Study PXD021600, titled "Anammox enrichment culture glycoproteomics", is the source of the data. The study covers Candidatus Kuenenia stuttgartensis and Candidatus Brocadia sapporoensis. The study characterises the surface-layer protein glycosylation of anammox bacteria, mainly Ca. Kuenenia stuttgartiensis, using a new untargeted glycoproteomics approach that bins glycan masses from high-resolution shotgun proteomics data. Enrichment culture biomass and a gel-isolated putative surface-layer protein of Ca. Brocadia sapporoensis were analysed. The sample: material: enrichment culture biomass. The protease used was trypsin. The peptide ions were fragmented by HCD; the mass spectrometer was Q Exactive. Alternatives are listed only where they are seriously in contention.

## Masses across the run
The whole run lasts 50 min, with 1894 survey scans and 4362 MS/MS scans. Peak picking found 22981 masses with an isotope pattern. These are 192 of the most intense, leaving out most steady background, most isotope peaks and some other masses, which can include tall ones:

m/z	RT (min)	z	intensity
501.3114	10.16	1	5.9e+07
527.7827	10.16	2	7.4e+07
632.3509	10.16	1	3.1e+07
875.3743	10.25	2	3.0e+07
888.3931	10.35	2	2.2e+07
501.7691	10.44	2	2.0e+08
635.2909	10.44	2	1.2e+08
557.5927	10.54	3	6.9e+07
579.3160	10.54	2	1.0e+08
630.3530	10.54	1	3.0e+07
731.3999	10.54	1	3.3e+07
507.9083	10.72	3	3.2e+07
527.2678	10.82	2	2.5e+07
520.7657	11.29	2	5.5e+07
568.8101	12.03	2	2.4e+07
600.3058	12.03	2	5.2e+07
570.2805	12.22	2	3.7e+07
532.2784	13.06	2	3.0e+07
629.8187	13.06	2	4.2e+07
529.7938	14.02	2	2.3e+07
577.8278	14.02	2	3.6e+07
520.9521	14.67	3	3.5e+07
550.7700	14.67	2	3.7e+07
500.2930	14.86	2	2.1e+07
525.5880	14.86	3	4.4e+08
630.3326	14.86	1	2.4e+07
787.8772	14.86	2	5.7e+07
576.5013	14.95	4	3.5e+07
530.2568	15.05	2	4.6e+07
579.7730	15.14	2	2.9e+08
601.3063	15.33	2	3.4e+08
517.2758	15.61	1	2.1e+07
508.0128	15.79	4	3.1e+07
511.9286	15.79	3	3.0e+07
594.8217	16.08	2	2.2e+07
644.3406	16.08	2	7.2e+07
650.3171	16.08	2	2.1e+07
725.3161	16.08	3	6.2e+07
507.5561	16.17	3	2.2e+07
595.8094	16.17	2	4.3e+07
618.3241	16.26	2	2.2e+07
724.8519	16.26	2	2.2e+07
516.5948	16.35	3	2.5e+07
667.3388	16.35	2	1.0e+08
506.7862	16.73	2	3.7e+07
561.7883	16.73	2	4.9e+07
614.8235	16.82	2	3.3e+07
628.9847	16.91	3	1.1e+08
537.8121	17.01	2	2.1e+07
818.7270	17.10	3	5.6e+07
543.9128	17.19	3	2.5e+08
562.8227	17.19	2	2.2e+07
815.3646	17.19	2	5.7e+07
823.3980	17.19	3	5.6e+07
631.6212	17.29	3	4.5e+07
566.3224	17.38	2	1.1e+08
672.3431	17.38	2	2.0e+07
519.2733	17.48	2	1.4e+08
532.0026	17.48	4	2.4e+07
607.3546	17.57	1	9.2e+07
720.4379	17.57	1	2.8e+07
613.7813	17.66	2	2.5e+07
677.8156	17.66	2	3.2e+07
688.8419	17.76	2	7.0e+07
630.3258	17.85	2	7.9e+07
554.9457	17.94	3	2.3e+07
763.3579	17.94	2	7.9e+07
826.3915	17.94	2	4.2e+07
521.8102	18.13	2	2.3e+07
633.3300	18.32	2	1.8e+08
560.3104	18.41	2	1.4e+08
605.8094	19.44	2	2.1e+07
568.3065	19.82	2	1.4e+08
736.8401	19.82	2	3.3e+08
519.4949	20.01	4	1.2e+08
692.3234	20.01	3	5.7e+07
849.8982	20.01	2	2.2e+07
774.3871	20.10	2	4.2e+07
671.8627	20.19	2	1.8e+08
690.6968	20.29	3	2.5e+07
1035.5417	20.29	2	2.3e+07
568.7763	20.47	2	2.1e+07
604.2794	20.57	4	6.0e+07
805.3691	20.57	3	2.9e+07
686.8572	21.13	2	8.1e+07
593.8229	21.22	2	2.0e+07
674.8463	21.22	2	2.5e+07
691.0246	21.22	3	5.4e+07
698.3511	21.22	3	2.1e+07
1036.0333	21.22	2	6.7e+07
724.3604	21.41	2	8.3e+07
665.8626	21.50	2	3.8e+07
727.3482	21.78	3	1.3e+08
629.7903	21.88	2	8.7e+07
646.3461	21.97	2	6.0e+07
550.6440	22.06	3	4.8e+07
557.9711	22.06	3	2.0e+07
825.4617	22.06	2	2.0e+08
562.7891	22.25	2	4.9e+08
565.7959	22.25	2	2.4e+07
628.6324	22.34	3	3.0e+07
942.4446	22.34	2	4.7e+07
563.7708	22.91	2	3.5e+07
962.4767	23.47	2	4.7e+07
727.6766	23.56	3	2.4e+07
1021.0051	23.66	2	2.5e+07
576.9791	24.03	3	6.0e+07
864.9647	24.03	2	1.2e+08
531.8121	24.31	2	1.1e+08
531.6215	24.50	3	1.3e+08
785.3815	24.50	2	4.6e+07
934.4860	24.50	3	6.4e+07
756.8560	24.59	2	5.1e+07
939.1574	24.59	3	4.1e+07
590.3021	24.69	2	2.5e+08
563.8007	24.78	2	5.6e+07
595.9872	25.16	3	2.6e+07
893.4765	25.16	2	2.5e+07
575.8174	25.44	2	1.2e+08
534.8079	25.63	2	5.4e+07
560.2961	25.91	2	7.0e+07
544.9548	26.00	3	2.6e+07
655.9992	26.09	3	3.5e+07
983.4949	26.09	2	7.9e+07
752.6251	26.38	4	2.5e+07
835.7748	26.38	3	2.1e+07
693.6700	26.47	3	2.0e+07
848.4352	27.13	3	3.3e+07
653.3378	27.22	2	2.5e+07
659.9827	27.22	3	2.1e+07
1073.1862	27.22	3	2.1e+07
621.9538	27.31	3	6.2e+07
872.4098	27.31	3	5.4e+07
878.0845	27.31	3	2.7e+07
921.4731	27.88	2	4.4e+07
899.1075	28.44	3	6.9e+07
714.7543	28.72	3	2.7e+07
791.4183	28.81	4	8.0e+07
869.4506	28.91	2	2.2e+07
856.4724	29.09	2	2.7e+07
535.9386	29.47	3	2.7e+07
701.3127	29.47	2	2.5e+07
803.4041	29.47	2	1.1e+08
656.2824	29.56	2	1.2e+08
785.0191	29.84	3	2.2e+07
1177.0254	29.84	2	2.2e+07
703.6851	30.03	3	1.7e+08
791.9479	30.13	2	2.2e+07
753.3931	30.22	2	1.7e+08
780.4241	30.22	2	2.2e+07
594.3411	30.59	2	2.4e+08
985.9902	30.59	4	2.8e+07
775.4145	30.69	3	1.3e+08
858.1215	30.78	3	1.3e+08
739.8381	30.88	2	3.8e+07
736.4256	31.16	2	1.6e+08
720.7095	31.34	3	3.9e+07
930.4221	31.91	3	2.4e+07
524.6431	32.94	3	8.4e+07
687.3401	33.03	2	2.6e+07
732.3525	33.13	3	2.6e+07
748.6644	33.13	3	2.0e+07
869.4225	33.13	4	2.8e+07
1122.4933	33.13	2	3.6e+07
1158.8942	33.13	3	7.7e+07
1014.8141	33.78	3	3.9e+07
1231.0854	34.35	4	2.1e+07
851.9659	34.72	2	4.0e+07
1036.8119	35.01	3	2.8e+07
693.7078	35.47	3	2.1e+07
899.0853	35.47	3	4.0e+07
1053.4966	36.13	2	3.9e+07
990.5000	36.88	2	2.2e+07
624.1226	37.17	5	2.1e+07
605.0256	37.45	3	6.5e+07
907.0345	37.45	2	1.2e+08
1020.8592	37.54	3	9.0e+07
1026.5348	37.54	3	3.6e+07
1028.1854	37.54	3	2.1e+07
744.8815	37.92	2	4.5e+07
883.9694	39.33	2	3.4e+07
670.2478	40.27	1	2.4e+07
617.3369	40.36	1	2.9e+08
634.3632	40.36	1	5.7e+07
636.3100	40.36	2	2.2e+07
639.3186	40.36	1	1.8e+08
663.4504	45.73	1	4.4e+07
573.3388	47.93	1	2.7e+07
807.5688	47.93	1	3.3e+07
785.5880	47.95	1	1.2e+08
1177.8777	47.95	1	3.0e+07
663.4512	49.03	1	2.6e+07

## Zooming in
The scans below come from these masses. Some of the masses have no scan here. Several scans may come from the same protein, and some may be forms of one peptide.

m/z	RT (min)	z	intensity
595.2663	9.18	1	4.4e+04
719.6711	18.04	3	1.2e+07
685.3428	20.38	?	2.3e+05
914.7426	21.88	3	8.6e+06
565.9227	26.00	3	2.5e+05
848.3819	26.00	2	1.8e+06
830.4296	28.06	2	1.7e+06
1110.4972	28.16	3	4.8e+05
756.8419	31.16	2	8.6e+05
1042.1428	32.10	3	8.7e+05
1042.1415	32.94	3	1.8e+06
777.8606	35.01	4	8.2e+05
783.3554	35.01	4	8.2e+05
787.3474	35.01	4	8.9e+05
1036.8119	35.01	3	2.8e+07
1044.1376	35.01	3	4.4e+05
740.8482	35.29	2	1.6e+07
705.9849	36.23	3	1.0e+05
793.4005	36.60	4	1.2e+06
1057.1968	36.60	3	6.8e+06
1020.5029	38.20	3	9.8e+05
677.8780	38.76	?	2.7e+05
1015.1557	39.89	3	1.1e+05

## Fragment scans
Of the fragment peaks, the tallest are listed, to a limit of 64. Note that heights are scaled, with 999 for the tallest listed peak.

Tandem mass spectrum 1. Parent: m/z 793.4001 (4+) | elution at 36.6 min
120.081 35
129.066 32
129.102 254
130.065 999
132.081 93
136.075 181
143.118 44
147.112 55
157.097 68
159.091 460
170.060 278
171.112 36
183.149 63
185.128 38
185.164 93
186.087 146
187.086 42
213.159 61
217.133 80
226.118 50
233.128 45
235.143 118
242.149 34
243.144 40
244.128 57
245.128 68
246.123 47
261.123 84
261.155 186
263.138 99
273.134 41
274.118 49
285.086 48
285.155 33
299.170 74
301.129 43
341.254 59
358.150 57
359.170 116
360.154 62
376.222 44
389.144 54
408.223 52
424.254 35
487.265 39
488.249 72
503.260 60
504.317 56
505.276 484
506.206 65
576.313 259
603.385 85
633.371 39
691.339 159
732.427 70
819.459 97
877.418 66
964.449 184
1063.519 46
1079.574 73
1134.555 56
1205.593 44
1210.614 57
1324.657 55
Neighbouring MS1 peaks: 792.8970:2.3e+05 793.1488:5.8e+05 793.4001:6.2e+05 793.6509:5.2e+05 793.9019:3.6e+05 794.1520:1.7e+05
Possible peptides:
#1 KIVYVESPYMNWGVGQLAAVSWDAPFNK with an M+1 precursor [98%]
Ion assignments: immonium F = 120.081; y_1-H2O = 129.102; immonium Y = 136.075; internal AV-CO = 143.118; y_1 = 147.112; internal GV = 157.097; immonium W = 159.091; internal AV = 171.112; internal LA = 185.128; internal IV-CO = 185.164; internal GQ = 186.087; internal IV = 213.159; internal PF-CO = 217.133; internal PY-CO = 233.128; internal VY-CO = 235.143; internal QL = 242.149; y_2-H2O = 243.144; y_2-NH3 = 244.128; internal PF = 245.128; internal SW-CO = 246.123; internal PY = 261.123; y_2 = 261.155; internal VY = 263.138; internal NW-CO = 273.134; internal SW = 274.118; internal VGQ = 285.155; internal GQL = 299.170; internal NW = 301.129; b_3 = 341.254; internal NWG = 358.150; internal PFN = 359.170; internal IVY = 376.222; internal SWD = 389.144; y_3 = 408.223; y_4-H2O = 487.265; y_4-NH3 = 488.249; b_4 = 504.317; y_4 = 505.276; internal PYMN = 506.206; y_5 = 576.313; b_5 = 603.385; y_6 = 691.339; b_6 = 732.427; b_7 = 819.459; y_7 = 877.418; y_8 = 964.449; y_9 = 1063.519; b_9 = 1079.574; y_10 = 1134.555; y_11 = 1205.593; b_10 = 1210.614; b_11 = 1324.657

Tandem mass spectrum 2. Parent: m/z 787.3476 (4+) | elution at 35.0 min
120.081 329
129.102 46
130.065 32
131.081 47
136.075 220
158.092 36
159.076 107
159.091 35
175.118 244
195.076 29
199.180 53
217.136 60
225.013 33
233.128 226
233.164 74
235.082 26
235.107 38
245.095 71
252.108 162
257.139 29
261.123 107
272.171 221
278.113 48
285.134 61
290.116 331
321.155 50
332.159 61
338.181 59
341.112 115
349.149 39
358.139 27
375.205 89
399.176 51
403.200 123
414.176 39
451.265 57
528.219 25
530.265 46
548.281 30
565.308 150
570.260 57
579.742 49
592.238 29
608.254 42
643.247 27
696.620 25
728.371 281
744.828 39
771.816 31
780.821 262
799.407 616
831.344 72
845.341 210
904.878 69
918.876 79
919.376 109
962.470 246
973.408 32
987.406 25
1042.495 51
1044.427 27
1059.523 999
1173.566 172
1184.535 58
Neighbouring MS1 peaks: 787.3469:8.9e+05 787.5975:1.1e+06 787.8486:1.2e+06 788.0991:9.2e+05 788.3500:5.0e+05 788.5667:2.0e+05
Possible peptides:
#1 TGMIIFSGSPEGVMDEFHNPYAYNLYR, carrying a calcium ion in place of two protons (+37.947 Da) at an undetermined site [40%]
Ion assignments: immonium F = 120.081; a_2 = 131.081; immonium Y = 136.075; y_1-NH3 = 158.092; b_2 = 159.076; y_1 = 175.118; internal PY-CO = 233.128; internal FS = 235.107; internal HN = 252.108; internal FH-CO = 257.139; internal PY = 261.123; internal YN = 278.113; internal FH = 285.134; b_3 = 290.116; y_2-NH3 = 321.155; internal PYA = 332.159; y_2 = 338.181; internal AYN = 349.149; a_4 = 375.205; internal FHN = 399.176; b_4 = 403.200; internal EFH = 414.176; y_3 = 451.265; internal EFHN = 528.219; y_8++ = 530.265; y_4-NH3 = 548.281; y_4 = 565.308; y_5 = 728.371; y_6 = 799.407; y_7 = 962.470; b_18++ = 987.406; y_8-NH3 = 1042.495; b_19++ = 1044.427; y_8 = 1059.523; y_9 = 1173.566

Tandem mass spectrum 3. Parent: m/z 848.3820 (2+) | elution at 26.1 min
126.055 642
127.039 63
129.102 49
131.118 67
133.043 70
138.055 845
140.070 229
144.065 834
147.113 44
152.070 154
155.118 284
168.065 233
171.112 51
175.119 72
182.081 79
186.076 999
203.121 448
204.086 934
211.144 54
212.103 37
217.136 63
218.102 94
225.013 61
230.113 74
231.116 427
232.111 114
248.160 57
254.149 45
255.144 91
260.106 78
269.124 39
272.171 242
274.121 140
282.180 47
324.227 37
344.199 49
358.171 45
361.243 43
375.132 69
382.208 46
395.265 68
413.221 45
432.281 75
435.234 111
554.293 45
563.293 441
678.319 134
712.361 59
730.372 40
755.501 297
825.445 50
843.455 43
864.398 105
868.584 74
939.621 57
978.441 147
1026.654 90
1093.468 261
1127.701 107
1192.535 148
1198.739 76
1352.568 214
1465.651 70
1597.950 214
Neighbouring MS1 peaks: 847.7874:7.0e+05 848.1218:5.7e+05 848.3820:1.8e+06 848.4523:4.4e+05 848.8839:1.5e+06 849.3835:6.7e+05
Possible peptides:
#1 VMIC[+57.0215]VDNWDGAYPR [99%]
Ion assignments: immonium C(cam) = 133.043; y_1 = 175.119; a_2 = 203.121; b_2 = 231.116; y_2-NH3 = 255.144; y_2 = 272.171; b_3 = 344.199; internal C[+57.0215]VD = 375.132; y_3 = 435.234; y_5 = 563.293; y_6 = 678.319; y_7 = 864.398; y_8 = 978.441; y_9 = 1093.468; y_10 = 1192.535; y_11 = 1352.568; y_12 = 1465.651

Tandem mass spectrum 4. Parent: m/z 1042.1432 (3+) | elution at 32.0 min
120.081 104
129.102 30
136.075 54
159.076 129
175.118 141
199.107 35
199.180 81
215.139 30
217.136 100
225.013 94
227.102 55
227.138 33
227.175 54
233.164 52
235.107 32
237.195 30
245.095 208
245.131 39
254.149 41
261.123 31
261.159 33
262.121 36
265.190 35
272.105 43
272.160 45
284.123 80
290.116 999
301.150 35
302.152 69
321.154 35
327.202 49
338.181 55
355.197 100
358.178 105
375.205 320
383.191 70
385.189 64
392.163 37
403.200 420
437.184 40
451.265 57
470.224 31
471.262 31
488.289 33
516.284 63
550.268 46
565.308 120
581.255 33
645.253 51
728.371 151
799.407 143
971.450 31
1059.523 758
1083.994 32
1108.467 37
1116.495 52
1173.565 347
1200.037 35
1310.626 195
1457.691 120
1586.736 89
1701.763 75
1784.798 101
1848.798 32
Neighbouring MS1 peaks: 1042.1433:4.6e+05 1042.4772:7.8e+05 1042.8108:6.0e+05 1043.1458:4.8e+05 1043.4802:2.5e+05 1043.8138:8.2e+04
Possible peptides:
#1 TGMIIFSGSPEGVM[+15.9949]DEFHNPYAYNLYR [99%]
Ion assignments: immonium F = 120.081; immonium Y = 136.075; b_2 = 159.076; y_1 = 175.118; internal PE-CO = 199.107; internal II-CO = 199.180; internal MI-CO = 217.136; internal PE = 227.102; internal II = 227.175; internal IF-CO = 233.164; internal FS = 235.107; internal MI = 245.131; internal PY = 261.123; internal IF = 261.159; a_3 = 262.121; b_3-H2O = 272.105; internal PEG = 284.123; b_3 = 290.116; internal GMI = 302.152; y_2-NH3 = 321.154; y_2 = 338.181; a_4 = 375.205; internal PEGV = 383.191; b_4-H2O = 385.189; b_4 = 403.200; y_3 = 451.265; a_5 = 488.289; b_5 = 516.284; y_4 = 565.308; internal PEGVM[+15.9949]D = 645.253; y_5 = 728.371; y_6 = 799.407; y_8 = 1059.523; y_9 = 1173.565; y_10 = 1310.626; y_11 = 1457.691; y_12 = 1586.736; y_13 = 1701.763; y_14-CH4SO = 1784.798; y_14 = 1848.798

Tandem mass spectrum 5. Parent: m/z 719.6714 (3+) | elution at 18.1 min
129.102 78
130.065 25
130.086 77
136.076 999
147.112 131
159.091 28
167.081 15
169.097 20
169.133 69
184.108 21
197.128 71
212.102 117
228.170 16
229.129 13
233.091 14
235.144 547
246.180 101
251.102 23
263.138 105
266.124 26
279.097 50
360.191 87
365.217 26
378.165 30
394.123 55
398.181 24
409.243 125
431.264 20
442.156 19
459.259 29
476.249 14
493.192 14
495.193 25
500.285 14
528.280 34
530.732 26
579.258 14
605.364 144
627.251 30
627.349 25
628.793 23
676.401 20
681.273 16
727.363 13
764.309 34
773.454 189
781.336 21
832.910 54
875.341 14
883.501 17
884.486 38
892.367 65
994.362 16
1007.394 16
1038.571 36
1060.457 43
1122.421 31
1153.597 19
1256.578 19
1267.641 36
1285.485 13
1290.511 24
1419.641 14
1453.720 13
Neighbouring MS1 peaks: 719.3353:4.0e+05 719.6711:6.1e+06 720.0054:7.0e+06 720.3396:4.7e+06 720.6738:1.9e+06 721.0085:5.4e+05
Possible peptides:
#1 VYDDPNWNDHQPAPVYVK [99%]
Ion assignments: y_1-H2O = 129.102; y_1-NH3 = 130.086; immonium Y = 136.076; y_1 = 147.112; immonium W = 159.091; internal PA = 169.097; internal PV-CO = 169.133; internal PN-CO = 184.108; internal PV = 197.128; internal PN = 212.102; y_2-H2O = 228.170; a_2 = 235.144; y_2 = 246.180; internal YD-CO = 251.102; b_2 = 263.138; internal HQ = 266.124; internal YD = 279.097; internal PVY = 360.191; internal PAPV = 365.217; b_3 = 378.165; internal YDD = 394.123; internal PNW = 398.181; y_3 = 409.243; internal DDPN = 442.156; internal PVYV = 459.259; b_4 = 493.192; internal NDHQ = 495.193; internal PAPVY = 528.280; y_5 = 605.364; internal PNWND = 627.251; internal PAPVYV = 627.349; y_6 = 676.401; y_12++ = 727.363; internal PNWNDH = 764.309; y_7 = 773.454; y_14++ = 832.910; y_8-NH3 = 884.486; y_9 = 1038.571; y_10 = 1153.597; y_11 = 1267.641; y_12 = 1453.720

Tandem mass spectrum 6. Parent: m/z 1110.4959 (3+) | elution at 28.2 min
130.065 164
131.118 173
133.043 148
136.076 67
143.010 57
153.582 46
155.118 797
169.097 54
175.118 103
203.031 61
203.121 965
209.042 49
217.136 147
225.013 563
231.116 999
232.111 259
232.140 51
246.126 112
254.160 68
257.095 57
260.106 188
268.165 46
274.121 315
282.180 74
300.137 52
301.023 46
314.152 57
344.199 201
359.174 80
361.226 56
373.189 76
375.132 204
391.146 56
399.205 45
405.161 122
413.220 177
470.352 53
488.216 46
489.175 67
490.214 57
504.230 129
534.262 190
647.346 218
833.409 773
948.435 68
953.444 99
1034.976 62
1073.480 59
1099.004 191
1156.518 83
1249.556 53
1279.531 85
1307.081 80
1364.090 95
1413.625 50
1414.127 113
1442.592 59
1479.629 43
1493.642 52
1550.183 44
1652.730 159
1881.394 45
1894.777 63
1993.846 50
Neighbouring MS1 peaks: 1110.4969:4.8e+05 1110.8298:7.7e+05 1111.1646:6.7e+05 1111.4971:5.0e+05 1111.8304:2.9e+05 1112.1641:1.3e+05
Relative to scan 3, the neutral mass is about 1633.72 Da heavier. The peaks in common include scan 3's b_2, b_3 and y_1.
Possible peptides:
#1 VMIC[+57.0215]VDNWDGAYPRPIYGNC[+57.0215]DGEIGGTSGR [99%]
Ion assignments: immonium C(cam) = 133.043; immonium Y = 136.076; y_1 = 175.118; a_2 = 203.121; b_2 = 231.116; internal C[+57.0215]V-CO = 232.111; y_2 = 232.140; internal IC[+57.0215]-CO = 246.126; internal PR = 254.160; internal C[+57.0215]V = 260.106; internal IC[+57.0215] = 274.121; b_3 = 344.199; internal IC[+57.0215]V = 373.189; internal C[+57.0215]VD = 375.132; internal MIC[+57.0215] = 405.161; internal IC[+57.0215]VD = 488.216; internal C[+57.0215]VDN = 489.175; b_4 = 504.230; y_6 = 534.262; y_7 = 647.346; y_9 = 833.409; y_10 = 948.435; y_18++ = 953.444; y_19++ = 1034.976; y_21++ = 1099.004; y_22++ = 1156.518; y_23++ = 1249.556; y_13 = 1279.531; y_25++ = 1364.090; y_26++ = 1413.625; y_26++ 13C = 1414.127; y_14 = 1442.592; y_27++ = 1493.642; y_28++ = 1550.183; y_16 = 1652.730

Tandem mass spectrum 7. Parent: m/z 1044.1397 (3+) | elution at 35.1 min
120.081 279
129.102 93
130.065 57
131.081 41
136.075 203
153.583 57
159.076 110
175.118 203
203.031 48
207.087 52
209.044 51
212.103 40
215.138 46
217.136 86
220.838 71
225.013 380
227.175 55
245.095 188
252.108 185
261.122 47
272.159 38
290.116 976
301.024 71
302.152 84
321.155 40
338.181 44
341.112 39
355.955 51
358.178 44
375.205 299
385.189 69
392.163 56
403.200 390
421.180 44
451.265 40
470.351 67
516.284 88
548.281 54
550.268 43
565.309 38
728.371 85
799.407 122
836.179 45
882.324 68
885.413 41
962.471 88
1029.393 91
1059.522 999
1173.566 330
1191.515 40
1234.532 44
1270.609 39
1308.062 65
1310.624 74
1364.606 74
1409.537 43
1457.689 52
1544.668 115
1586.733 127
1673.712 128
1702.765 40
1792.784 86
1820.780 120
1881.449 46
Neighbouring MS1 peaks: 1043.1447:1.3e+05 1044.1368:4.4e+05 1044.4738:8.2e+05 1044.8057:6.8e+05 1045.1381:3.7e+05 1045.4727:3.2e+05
Relative to scan 4, this peptide measures about 5.99 Da heavier. Recurring here: that scan's y_4, y_5, y_6, y_8, y_9, y_10, y_11 and y_12.
Possible peptides:
#1 TGMIIFSGSPEGVMDEFHNPYAYNLYR and a sodium ion in place of a proton (+21.982 Da), position not fixed by the fragments [90%]
Ion assignments: immonium F = 120.081; a_2 = 131.081; immonium Y = 136.075; b_2 = 159.076; y_1 = 175.118; internal NP = 212.103; internal II = 227.175; internal HN = 252.108; internal PY = 261.122; b_3 = 290.116; internal GMI = 302.152; y_2-NH3 = 321.155; y_2 = 338.181; a_4 = 375.205; b_4-H2O = 385.189; b_4 = 403.200; y_3 = 451.265; b_5 = 516.284; y_4-NH3 = 548.281; y_4 = 565.309; y_5 = 728.371; y_6 = 799.407; y_7 = 962.471; y_8 = 1059.522; y_9 = 1173.566; y_21++ = 1234.532; y_22++ = 1308.062; y_10 = 1310.624; y_23++ = 1364.606; y_11 = 1457.689; b_15 = 1544.668; y_12 = 1586.733; b_16 = 1673.712; a_17 = 1792.784; b_17 = 1820.780

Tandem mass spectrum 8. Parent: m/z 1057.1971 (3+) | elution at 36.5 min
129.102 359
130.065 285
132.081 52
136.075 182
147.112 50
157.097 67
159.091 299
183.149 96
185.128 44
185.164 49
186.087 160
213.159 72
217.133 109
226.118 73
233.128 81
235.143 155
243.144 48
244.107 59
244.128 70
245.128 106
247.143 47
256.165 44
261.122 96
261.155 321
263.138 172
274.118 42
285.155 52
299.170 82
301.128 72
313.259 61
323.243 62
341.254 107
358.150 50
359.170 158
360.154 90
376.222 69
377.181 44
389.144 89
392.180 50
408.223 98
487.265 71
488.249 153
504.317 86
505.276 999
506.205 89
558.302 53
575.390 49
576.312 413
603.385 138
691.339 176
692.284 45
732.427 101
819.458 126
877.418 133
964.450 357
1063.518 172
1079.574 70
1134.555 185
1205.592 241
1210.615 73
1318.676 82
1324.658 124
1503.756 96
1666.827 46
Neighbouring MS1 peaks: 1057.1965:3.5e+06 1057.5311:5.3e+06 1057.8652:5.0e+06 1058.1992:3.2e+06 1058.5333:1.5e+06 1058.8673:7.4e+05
Possible peptides:
#1 KIVYVESPYMNWGVGQLAAVSWDAPFNK [99%]
Ion assignments: y_1-H2O = 129.102; immonium Y = 136.075; y_1 = 147.112; internal GV = 157.097; immonium W = 159.091; internal LA = 185.128; internal IV-CO = 185.164; internal GQ = 186.087; internal IV = 213.159; internal PF-CO = 217.133; internal PY-CO = 233.128; internal VY-CO = 235.143; y_2-H2O = 243.144; internal WG = 244.107; y_2-NH3 = 244.128; internal PF = 245.128; internal LAA = 256.165; internal PY = 261.122; y_2 = 261.155; internal VY = 263.138; internal SW = 274.118; internal VGQ = 285.155; internal GQL = 299.170; internal NW = 301.128; a_3 = 313.259; b_3-H2O = 323.243; b_3 = 341.254; internal NWG = 358.150; internal PFN = 359.170; internal IVY = 376.222; internal SWD = 389.144; internal YVE = 392.180; y_3 = 408.223; y_4-H2O = 487.265; y_4-NH3 = 488.249; b_4 = 504.317; y_4 = 505.276; internal PYMN = 506.205; a_5 = 575.390; y_5 = 576.312; b_5 = 603.385; y_6 = 691.339; internal PYMNW = 692.284; b_6 = 732.427; b_7 = 819.458; y_7 = 877.418; y_8 = 964.450; y_9 = 1063.518; b_9 = 1079.574; y_10 = 1134.555; y_11 = 1205.592; b_10 = 1210.615; y_12 = 1318.676; b_11 = 1324.658; y_14 = 1503.756; b_14 = 1666.827

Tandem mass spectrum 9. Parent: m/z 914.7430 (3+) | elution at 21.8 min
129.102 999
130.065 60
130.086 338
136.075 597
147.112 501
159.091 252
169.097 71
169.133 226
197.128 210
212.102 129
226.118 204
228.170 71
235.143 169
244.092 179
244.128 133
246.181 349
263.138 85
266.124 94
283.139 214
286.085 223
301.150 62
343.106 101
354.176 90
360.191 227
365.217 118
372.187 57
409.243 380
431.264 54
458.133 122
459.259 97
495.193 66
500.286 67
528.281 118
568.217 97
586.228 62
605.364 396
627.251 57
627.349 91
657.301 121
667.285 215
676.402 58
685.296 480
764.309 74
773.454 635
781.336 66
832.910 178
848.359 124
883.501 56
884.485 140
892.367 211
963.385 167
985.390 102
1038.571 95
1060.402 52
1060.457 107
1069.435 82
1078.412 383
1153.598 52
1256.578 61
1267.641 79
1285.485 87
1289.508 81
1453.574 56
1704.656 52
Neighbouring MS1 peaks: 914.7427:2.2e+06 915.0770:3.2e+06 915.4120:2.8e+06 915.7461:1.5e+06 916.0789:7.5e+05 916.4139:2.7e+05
Compared with scan 5, this peptide measures about 585.21 Da heavier. Recurring here: scan 5's y_3, y_5, y_6, y_7, y_9, y_10, y_11 and y_14++. Shifted by that mass: that scan's b_2 to 848.359 (b_8 here), b_3 to 963.385 (b_9 here), b_4 to 1078.412 (b_10 here).
Possible peptides:
#1 C[+39.9949]AAGDKVYDDPNWNDHQPAPVYVK [70%]
Ion assignments: y_1-H2O = 129.102; y_1-NH3 = 130.086; immonium Y = 136.075; y_1 = 147.112; immonium W = 159.091; internal PA = 169.097; internal PV-CO = 169.133; internal PV = 197.128; internal PN = 212.102; internal QP = 226.118; y_2-H2O = 228.170; internal VY-CO = 235.143; internal AGD = 244.092; internal DK = 244.128; y_2 = 246.181; internal VY = 263.138; internal HQ = 266.124; b_3 = 286.085; internal GDK = 301.150; b_4 = 343.106; internal PVY = 360.191; internal PAPV = 365.217; internal AGDK = 372.187; y_3 = 409.243; b_5 = 458.133; internal PVYV = 459.259; internal NDHQ = 495.193; internal PAPVY = 528.281; b_6-H2O = 568.217; b_6 = 586.228; y_5 = 605.364; internal PNWND = 627.251; internal PAPVYV = 627.349; a_7 = 657.301; b_7-H2O = 667.285; y_6 = 676.402; b_7 = 685.296; internal PNWNDH = 764.309; y_7 = 773.454; y_14++ = 832.910; b_8 = 848.359; y_8-NH3 = 884.485; b_9 = 963.385; b_17++ = 985.390; y_9 = 1038.571; b_10-H2O = 1060.402; b_19++ = 1069.435; b_10 = 1078.412; y_10 = 1153.598; y_11 = 1267.641; b_12 = 1289.508; b_15 = 1704.656

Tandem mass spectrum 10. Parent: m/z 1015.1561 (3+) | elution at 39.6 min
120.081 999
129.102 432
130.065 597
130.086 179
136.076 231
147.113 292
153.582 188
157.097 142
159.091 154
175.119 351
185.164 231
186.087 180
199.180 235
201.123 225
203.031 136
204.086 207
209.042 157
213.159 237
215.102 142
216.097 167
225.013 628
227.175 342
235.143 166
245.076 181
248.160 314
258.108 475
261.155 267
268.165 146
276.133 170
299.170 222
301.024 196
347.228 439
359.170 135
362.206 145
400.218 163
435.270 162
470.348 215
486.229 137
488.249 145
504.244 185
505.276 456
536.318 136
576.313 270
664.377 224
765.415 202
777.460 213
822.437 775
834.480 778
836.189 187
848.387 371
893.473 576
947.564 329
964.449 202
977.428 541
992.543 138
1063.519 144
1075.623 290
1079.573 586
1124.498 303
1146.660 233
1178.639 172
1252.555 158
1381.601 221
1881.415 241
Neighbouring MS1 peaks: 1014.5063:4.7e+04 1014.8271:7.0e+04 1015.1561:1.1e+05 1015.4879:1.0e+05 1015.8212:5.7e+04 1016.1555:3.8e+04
Possible peptides:
#1 IVYVESPYMN[+0.9840]WGVGQLAAVSWDAPFNK with an M+1 precursor [60%]
#2 IVYVESPYMNWGVGQ[+0.9840]LAAVSWDAPFNK with an M+1 precursor [15%]
#3 IVYVESPYMNWGVGQLAAVSWDAPFNK with an M+2 precursor [10%]
A deamidated peptide is hard to tell from a heavier isotope of the unmodified one.
Ion assignments under the best match: immonium F = 120.081; y_1-H2O = 129.102; y_1-NH3 = 130.086; immonium Y = 136.076; y_1 = 147.113; immonium W = 159.091; a_2 = 185.164; b_2 = 213.159; y_2 = 261.155; internal GQL = 299.170; internal PFN = 359.170; internal VYV = 362.206; y_4-NH3 = 488.249; y_4 = 505.276; y_5 = 576.313; y_8 = 964.449; y_9 = 1063.519

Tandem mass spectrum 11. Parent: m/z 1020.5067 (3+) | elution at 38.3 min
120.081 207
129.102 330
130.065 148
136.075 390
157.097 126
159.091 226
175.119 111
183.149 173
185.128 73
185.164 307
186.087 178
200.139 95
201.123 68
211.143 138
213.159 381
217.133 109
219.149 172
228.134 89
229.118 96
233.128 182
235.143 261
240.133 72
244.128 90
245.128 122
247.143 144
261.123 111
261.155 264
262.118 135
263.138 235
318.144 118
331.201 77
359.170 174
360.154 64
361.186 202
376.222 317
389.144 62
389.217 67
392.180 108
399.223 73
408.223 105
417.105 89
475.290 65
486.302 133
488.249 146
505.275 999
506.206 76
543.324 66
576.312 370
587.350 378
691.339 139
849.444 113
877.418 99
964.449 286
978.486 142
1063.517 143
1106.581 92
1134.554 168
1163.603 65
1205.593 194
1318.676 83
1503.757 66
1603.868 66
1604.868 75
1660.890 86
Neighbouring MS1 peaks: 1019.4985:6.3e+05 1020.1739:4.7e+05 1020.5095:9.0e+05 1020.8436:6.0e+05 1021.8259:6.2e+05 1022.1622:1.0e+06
Possible peptides:
#1 IVYVESPYM[+15.9949]NWGVGQLAAVSWDAPFNK with an M+2 precursor [55%]
#2 IVYVESPYMNW[+15.9949]GVGQLAAVSWDAPFNK with an M+2 precursor [30%]
The site of the modification is ambiguous.
Ion assignments under the best match: immonium F = 120.081; y_1-H2O = 129.102; immonium Y = 136.075; internal GV = 157.097; immonium W = 159.091; internal LA = 185.128; a_2 = 185.164; internal GQ = 186.087; internal VE-CO = 201.123; b_2 = 213.159; internal PF-CO = 217.133; internal VE = 229.118; internal PY-CO = 233.128; internal VY-CO = 235.143; y_2-NH3 = 244.128; internal PF = 245.128; internal PY = 261.123; y_2 = 261.155; internal FN = 262.118; internal VY = 263.138; internal PFN = 359.170; b_3 = 376.222; internal SWD = 389.144; internal YVE = 392.180; y_3 = 408.223; b_4 = 475.290; y_4-NH3 = 488.249; y_4 = 505.275; y_5 = 576.312; y_6 = 691.339; y_7 = 877.418; y_8 = 964.449; y_9 = 1063.517; y_10 = 1134.554; y_11 = 1205.593; y_12 = 1318.676; y_14 = 1503.757

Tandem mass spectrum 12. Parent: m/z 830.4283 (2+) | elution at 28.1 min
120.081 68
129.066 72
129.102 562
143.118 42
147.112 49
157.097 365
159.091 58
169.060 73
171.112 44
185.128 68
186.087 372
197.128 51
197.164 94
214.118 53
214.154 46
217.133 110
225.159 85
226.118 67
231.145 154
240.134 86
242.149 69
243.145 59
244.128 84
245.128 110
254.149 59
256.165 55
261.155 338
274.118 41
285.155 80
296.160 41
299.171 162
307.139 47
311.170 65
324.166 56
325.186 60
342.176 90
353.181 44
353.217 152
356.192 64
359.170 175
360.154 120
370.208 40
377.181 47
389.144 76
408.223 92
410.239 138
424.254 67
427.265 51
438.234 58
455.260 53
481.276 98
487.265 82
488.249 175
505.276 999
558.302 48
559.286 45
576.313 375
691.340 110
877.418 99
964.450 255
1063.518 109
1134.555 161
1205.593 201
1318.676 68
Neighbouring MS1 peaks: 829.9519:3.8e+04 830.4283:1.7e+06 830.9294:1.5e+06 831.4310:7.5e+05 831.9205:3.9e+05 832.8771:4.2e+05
Relative to scan 8, the neutral mass is about 1509.73 Da lighter. Shared peaks include that scan's y_5, y_6, y_7, y_8, y_9, y_10, y_11 and y_12. Shifted by that mass: scan 8's b_14 to 157.097 (b_2 here).
Possible peptides:
#1 GVGQLAAVSWDAPFNK [99%]
Ion assignments: immonium F = 120.081; a_2 = 129.102; internal AV-CO = 143.118; y_1 = 147.112; b_2 = 157.097; immonium W = 159.091; internal AV = 171.112; internal LA = 185.128; internal GQ = 186.087; b_3 = 214.118; internal QL-CO = 214.154; internal PF-CO = 217.133; internal QL = 242.149; y_2-H2O = 243.145; y_2-NH3 = 244.128; internal PF = 245.128; internal LAA = 256.165; y_2 = 261.155; internal SW = 274.118; internal VGQ = 285.155; internal GQL = 299.171; b_4-H2O = 324.166; b_4 = 342.176; internal PFN = 359.170; internal GQLA = 370.208; internal SWD = 389.144; y_3 = 408.223; a_5 = 427.265; b_5-NH3 = 438.234; b_5 = 455.260; y_4-H2O = 487.265; y_4-NH3 = 488.249; y_4 = 505.276; y_5-NH3 = 559.286; y_5 = 576.313; y_6 = 691.340; y_7 = 877.418; y_8 = 964.450; y_9 = 1063.518; y_10 = 1134.555; y_11 = 1205.593; y_12 = 1318.676

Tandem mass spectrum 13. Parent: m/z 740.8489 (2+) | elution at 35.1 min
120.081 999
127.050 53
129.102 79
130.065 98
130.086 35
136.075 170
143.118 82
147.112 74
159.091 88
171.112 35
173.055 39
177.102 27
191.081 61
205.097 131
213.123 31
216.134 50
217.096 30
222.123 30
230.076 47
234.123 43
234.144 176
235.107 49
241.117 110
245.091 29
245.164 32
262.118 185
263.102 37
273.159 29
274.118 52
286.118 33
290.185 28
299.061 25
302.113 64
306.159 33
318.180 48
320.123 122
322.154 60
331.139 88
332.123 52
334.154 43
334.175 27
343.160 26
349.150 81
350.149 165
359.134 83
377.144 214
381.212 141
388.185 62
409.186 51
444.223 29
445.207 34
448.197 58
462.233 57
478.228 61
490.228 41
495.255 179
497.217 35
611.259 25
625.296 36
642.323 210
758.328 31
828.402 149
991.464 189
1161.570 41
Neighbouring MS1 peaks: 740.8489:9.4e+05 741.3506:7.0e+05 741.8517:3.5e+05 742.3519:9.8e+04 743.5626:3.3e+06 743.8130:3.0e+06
Possible peptides:
#1 GDFGIYWFNFSK [99%]
Ion assignments: immonium F = 120.081; y_1-H2O = 129.102; y_1-NH3 = 130.086; immonium Y = 136.075; internal GI-CO = 143.118; y_1 = 147.112; immonium W = 159.091; internal GI = 171.112; b_2 = 173.055; internal FG-CO = 177.102; internal FG = 205.097; y_2-H2O = 216.134; internal FS-H2O = 217.096; internal FN-CO = 234.123; y_2 = 234.144; internal FS = 235.107; internal FN = 262.118; internal DF = 263.102; b_3-H2O = 302.113; internal WF-CO = 306.159; internal FGI = 318.180; b_3 = 320.123; internal YW-CO = 322.154; internal WF = 334.154; internal GIY = 334.175; a_4 = 349.150; internal YW = 350.149; b_4-H2O = 359.134; b_4 = 377.144; y_3 = 381.212; internal FNF = 409.186; internal WFN = 448.197; a_5 = 462.233; y_4-NH3 = 478.228; b_5 = 490.228; y_4 = 495.255; internal YWF = 497.217; internal YWFN = 611.259; y_5-NH3 = 625.296; y_5 = 642.323; y_6 = 828.402; y_7 = 991.464; y_9 = 1161.570

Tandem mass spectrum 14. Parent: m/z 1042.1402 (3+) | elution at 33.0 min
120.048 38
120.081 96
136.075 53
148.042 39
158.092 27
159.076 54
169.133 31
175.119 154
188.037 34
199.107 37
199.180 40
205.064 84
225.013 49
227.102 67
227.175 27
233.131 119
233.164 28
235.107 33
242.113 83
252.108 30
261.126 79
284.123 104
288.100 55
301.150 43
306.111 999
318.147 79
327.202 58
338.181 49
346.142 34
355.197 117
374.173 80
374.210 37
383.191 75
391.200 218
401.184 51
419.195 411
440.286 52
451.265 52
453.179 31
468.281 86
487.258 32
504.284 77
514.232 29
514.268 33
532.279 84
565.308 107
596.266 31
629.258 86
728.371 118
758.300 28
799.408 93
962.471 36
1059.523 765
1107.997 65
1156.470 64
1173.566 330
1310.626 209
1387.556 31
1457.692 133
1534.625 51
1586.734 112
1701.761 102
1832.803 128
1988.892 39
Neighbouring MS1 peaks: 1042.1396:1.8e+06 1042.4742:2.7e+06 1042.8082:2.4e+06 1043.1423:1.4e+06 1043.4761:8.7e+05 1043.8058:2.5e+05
The same precursor as scan 4. A modification may sit on another residue here, which would move the fragments between the two sites. Shared peaks include that scan's y_5, y_6, y_8, y_9, y_10, y_11, y_12 and y_13.
Possible peptides:
#1 TGM[+15.9949]IIFSGSPEGVMDEFHNPYAYNLYR [99%]
Ion assignments: immonium F = 120.081; immonium Y = 136.075; y_1-NH3 = 158.092; b_2 = 159.076; y_1 = 175.119; internal PE-CO = 199.107; internal II-CO = 199.180; internal GM[+15.9949] = 205.064; internal PE = 227.102; internal II = 227.175; internal M[+15.9949]I-CO = 233.131; internal FS = 235.107; b_3-CH4SO = 242.113; internal HN = 252.108; internal M[+15.9949]I = 261.126; internal PEG = 284.123; b_3-H2O = 288.100; b_3 = 306.111; internal GM[+15.9949]I = 318.147; y_2 = 338.181; internal VMD = 346.142; b_4-CH4SO = 355.197; internal M[+15.9949]II = 374.210; internal PEGV = 383.191; a_4 = 391.200; b_4-H2O = 401.184; b_4 = 419.195; y_3 = 451.265; b_5-CH4SO = 468.281; a_5 = 504.284; internal PEGVM = 514.232; b_5-H2O = 514.268; b_5 = 532.279; y_4 = 565.308; internal PEGVMD = 629.258; y_5 = 728.371; y_6 = 799.408; y_7 = 962.471; y_8 = 1059.523; y_18++ = 1107.997; y_9 = 1173.566; y_10 = 1310.626; y_11 = 1457.692; y_12 = 1586.734; y_13 = 1701.761; y_14 = 1832.803; y_16 = 1988.892

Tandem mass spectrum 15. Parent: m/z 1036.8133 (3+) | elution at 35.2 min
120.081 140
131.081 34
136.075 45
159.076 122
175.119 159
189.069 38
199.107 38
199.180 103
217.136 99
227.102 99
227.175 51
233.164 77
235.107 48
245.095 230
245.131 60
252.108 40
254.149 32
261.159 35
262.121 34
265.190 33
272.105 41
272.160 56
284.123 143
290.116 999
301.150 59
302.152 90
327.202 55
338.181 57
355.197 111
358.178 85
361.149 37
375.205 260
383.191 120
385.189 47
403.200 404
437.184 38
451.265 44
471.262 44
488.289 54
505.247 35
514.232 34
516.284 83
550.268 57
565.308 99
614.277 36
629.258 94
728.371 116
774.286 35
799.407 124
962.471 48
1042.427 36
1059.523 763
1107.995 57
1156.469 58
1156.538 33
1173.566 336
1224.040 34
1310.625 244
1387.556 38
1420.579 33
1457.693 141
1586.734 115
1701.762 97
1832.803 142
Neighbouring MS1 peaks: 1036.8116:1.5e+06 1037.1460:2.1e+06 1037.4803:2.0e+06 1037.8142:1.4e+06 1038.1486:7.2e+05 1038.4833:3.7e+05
Relative to scan 14, this peptide measures about 15.98 Da lighter. Shared peaks include that scan's y_8, y_9, y_10, y_11, y_12, y_13, y_14 and y_18++.
Possible peptides:
#1 TGMIIFSGSPEGVMDEFHNPYAYNLYR [99%]
Ion assignments: immonium F = 120.081; a_2 = 131.081; immonium Y = 136.075; b_2 = 159.076; y_1 = 175.119; internal GM = 189.069; internal PE-CO = 199.107; internal II-CO = 199.180; internal MI-CO = 217.136; internal PE = 227.102; internal II = 227.175; internal IF-CO = 233.164; internal FS = 235.107; internal MI = 245.131; internal HN = 252.108; internal IF = 261.159; a_3 = 262.121; b_3-H2O = 272.105; internal PEG = 284.123; b_3 = 290.116; internal GMI = 302.152; y_2 = 338.181; a_4 = 375.205; internal PEGV = 383.191; b_4-H2O = 385.189; b_4 = 403.200; y_3 = 451.265; a_5 = 488.289; internal PEGVM = 514.232; b_5 = 516.284; y_4 = 565.308; internal PEGVMD = 629.258; y_5 = 728.371; y_6 = 799.407; y_7 = 962.471; y_8 = 1059.523; y_18++ = 1107.995; y_9-NH3 = 1156.538; y_9 = 1173.566; y_10 = 1310.625; y_11 = 1457.693; y_12 = 1586.734; y_13 = 1701.762; y_14 = 1832.803

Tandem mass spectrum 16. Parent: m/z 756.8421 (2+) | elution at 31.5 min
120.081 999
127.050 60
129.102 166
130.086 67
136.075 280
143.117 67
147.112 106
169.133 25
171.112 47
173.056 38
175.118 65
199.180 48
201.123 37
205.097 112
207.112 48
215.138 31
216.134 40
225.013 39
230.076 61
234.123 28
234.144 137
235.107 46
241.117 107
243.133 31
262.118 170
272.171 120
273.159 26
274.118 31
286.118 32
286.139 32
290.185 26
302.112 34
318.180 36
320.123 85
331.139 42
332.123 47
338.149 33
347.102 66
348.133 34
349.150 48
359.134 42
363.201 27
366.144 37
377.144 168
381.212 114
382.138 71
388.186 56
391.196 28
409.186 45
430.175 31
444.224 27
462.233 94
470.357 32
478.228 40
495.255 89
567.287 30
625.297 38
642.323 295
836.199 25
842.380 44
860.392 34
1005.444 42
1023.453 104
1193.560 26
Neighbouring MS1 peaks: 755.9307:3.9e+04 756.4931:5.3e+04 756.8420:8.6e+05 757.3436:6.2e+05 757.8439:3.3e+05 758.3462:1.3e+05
Relative to scan 13, this peptide measures about 31.99 Da heavier. Shared peaks include that scan's b_2, b_3, b_4, y_1, y_2, y_3, y_4 and y_5. Moved by the same mass: that scan's y_6 to 860.392, y_7 to 1023.453, y_9 to 1193.560.
Possible peptides:
#1 GDFGIYW[+31.9898]FNFSK [90%]
Ion assignments: immonium F = 120.081; y_1-H2O = 129.102; y_1-NH3 = 130.086; immonium Y = 136.075; internal GI-CO = 143.117; y_1 = 147.112; internal GI = 171.112; b_2 = 173.056; internal FG = 205.097; internal FS-CO = 207.112; y_2-H2O = 216.134; internal FN-CO = 234.123; y_2 = 234.144; internal FS = 235.107; internal FN = 262.118; b_3-H2O = 302.112; internal FGI = 318.180; b_3 = 320.123; internal W[+31.9898]F-CO = 338.149; a_4 = 349.150; b_4-H2O = 359.134; y_3-H2O = 363.201; internal W[+31.9898]F = 366.144; b_4 = 377.144; y_3 = 381.212; internal YW[+31.9898] = 382.138; internal FNF = 409.186; y_4-NH3 = 478.228; y_4 = 495.255; y_5-NH3 = 625.297; y_5 = 642.323; y_6-H2O = 842.380; y_6 = 860.392; y_7-H2O = 1005.444; y_7 = 1023.453; y_9 = 1193.560

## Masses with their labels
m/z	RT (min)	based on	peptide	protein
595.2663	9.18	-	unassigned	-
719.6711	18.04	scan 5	VYDDPNWNDHQPAPVYVK	kuste2861
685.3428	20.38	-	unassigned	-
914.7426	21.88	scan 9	C[+39.9949]AAGDKVYDDPNWNDHQPAPVYVK (uncertain)	kuste2861, if the peptide is right
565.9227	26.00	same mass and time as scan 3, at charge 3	VMIC[+57.0215]VDNWDGAYPR	kuste2861
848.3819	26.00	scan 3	VMIC[+57.0215]VDNWDGAYPR	kuste2861
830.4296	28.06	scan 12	GVGQLAAVSWDAPFNK	kuste2861
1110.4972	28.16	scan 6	VMIC[+57.0215]VDNWDGAYPRPIYGNC[+57.0215]DGEIGGTSGR	kuste2861
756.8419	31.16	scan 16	GDFGIYW[+31.9898]FNFSK	kuste2861
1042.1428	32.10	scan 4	TGMIIFSGSPEGVM[+15.9949]DEFHNPYAYNLYR	kuste2861
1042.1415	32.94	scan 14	TGM[+15.9949]IIFSGSPEGVMDEFHNPYAYNLYR	kuste2861
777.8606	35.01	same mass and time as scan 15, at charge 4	TGMIIFSGSPEGVMDEFHNPYAYNLYR	kuste2861
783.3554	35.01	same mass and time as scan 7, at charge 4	TGMIIFSGSPEGVMDEFHNPYAYNLYR + a sodium ion in place of a proton (+21.982 Da) (site open)	kuste2861
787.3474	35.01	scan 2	TGMIIFSGSPEGVMDEFHNPYAYNLYR plus a calcium ion in place of two protons (+37.947 Da), site not determined (only a guess)	kuste2861, if the peptide is right
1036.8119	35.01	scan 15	TGMIIFSGSPEGVMDEFHNPYAYNLYR	kuste2861
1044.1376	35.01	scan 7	TGMIIFSGSPEGVMDEFHNPYAYNLYR with a sodium ion in place of a proton (+21.982 Da) (unlocalised)	kuste2861
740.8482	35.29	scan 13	GDFGIYWFNFSK	kuste2861
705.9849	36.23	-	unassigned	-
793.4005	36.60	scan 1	KIVYVESPYMNWGVGQLAAVSWDAPFNK with an M+1 precursor	kuste2861
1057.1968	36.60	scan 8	KIVYVESPYMNWGVGQLAAVSWDAPFNK	kuste2861
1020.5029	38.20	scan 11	IVYVESPYM[+15.9949]NWGVGQLAAVSWDAPFNK with an M+2 precursor (site uncertain)	kuste2861
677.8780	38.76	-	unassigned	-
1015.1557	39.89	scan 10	IVYVESPYMN[+0.9840]WGVGQLAAVSWDAPFNK with an M+1 precursor (uncertain)	kuste2861

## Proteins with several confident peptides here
- Scans 1, 3, 4, 5, 6, 7, 8, 10, 11, 12, 13, 14, 15 and 16: 8 peptides of Hydrazine synthase subunit alpha (kuste2861, Q1Q0T2, Kuenenia stuttgartiensis). These scans cover residues 190-216, 284-313, 324-351, 383-394 and 401-418 of its 809 residues. Scans 2 and 9 may belong here too.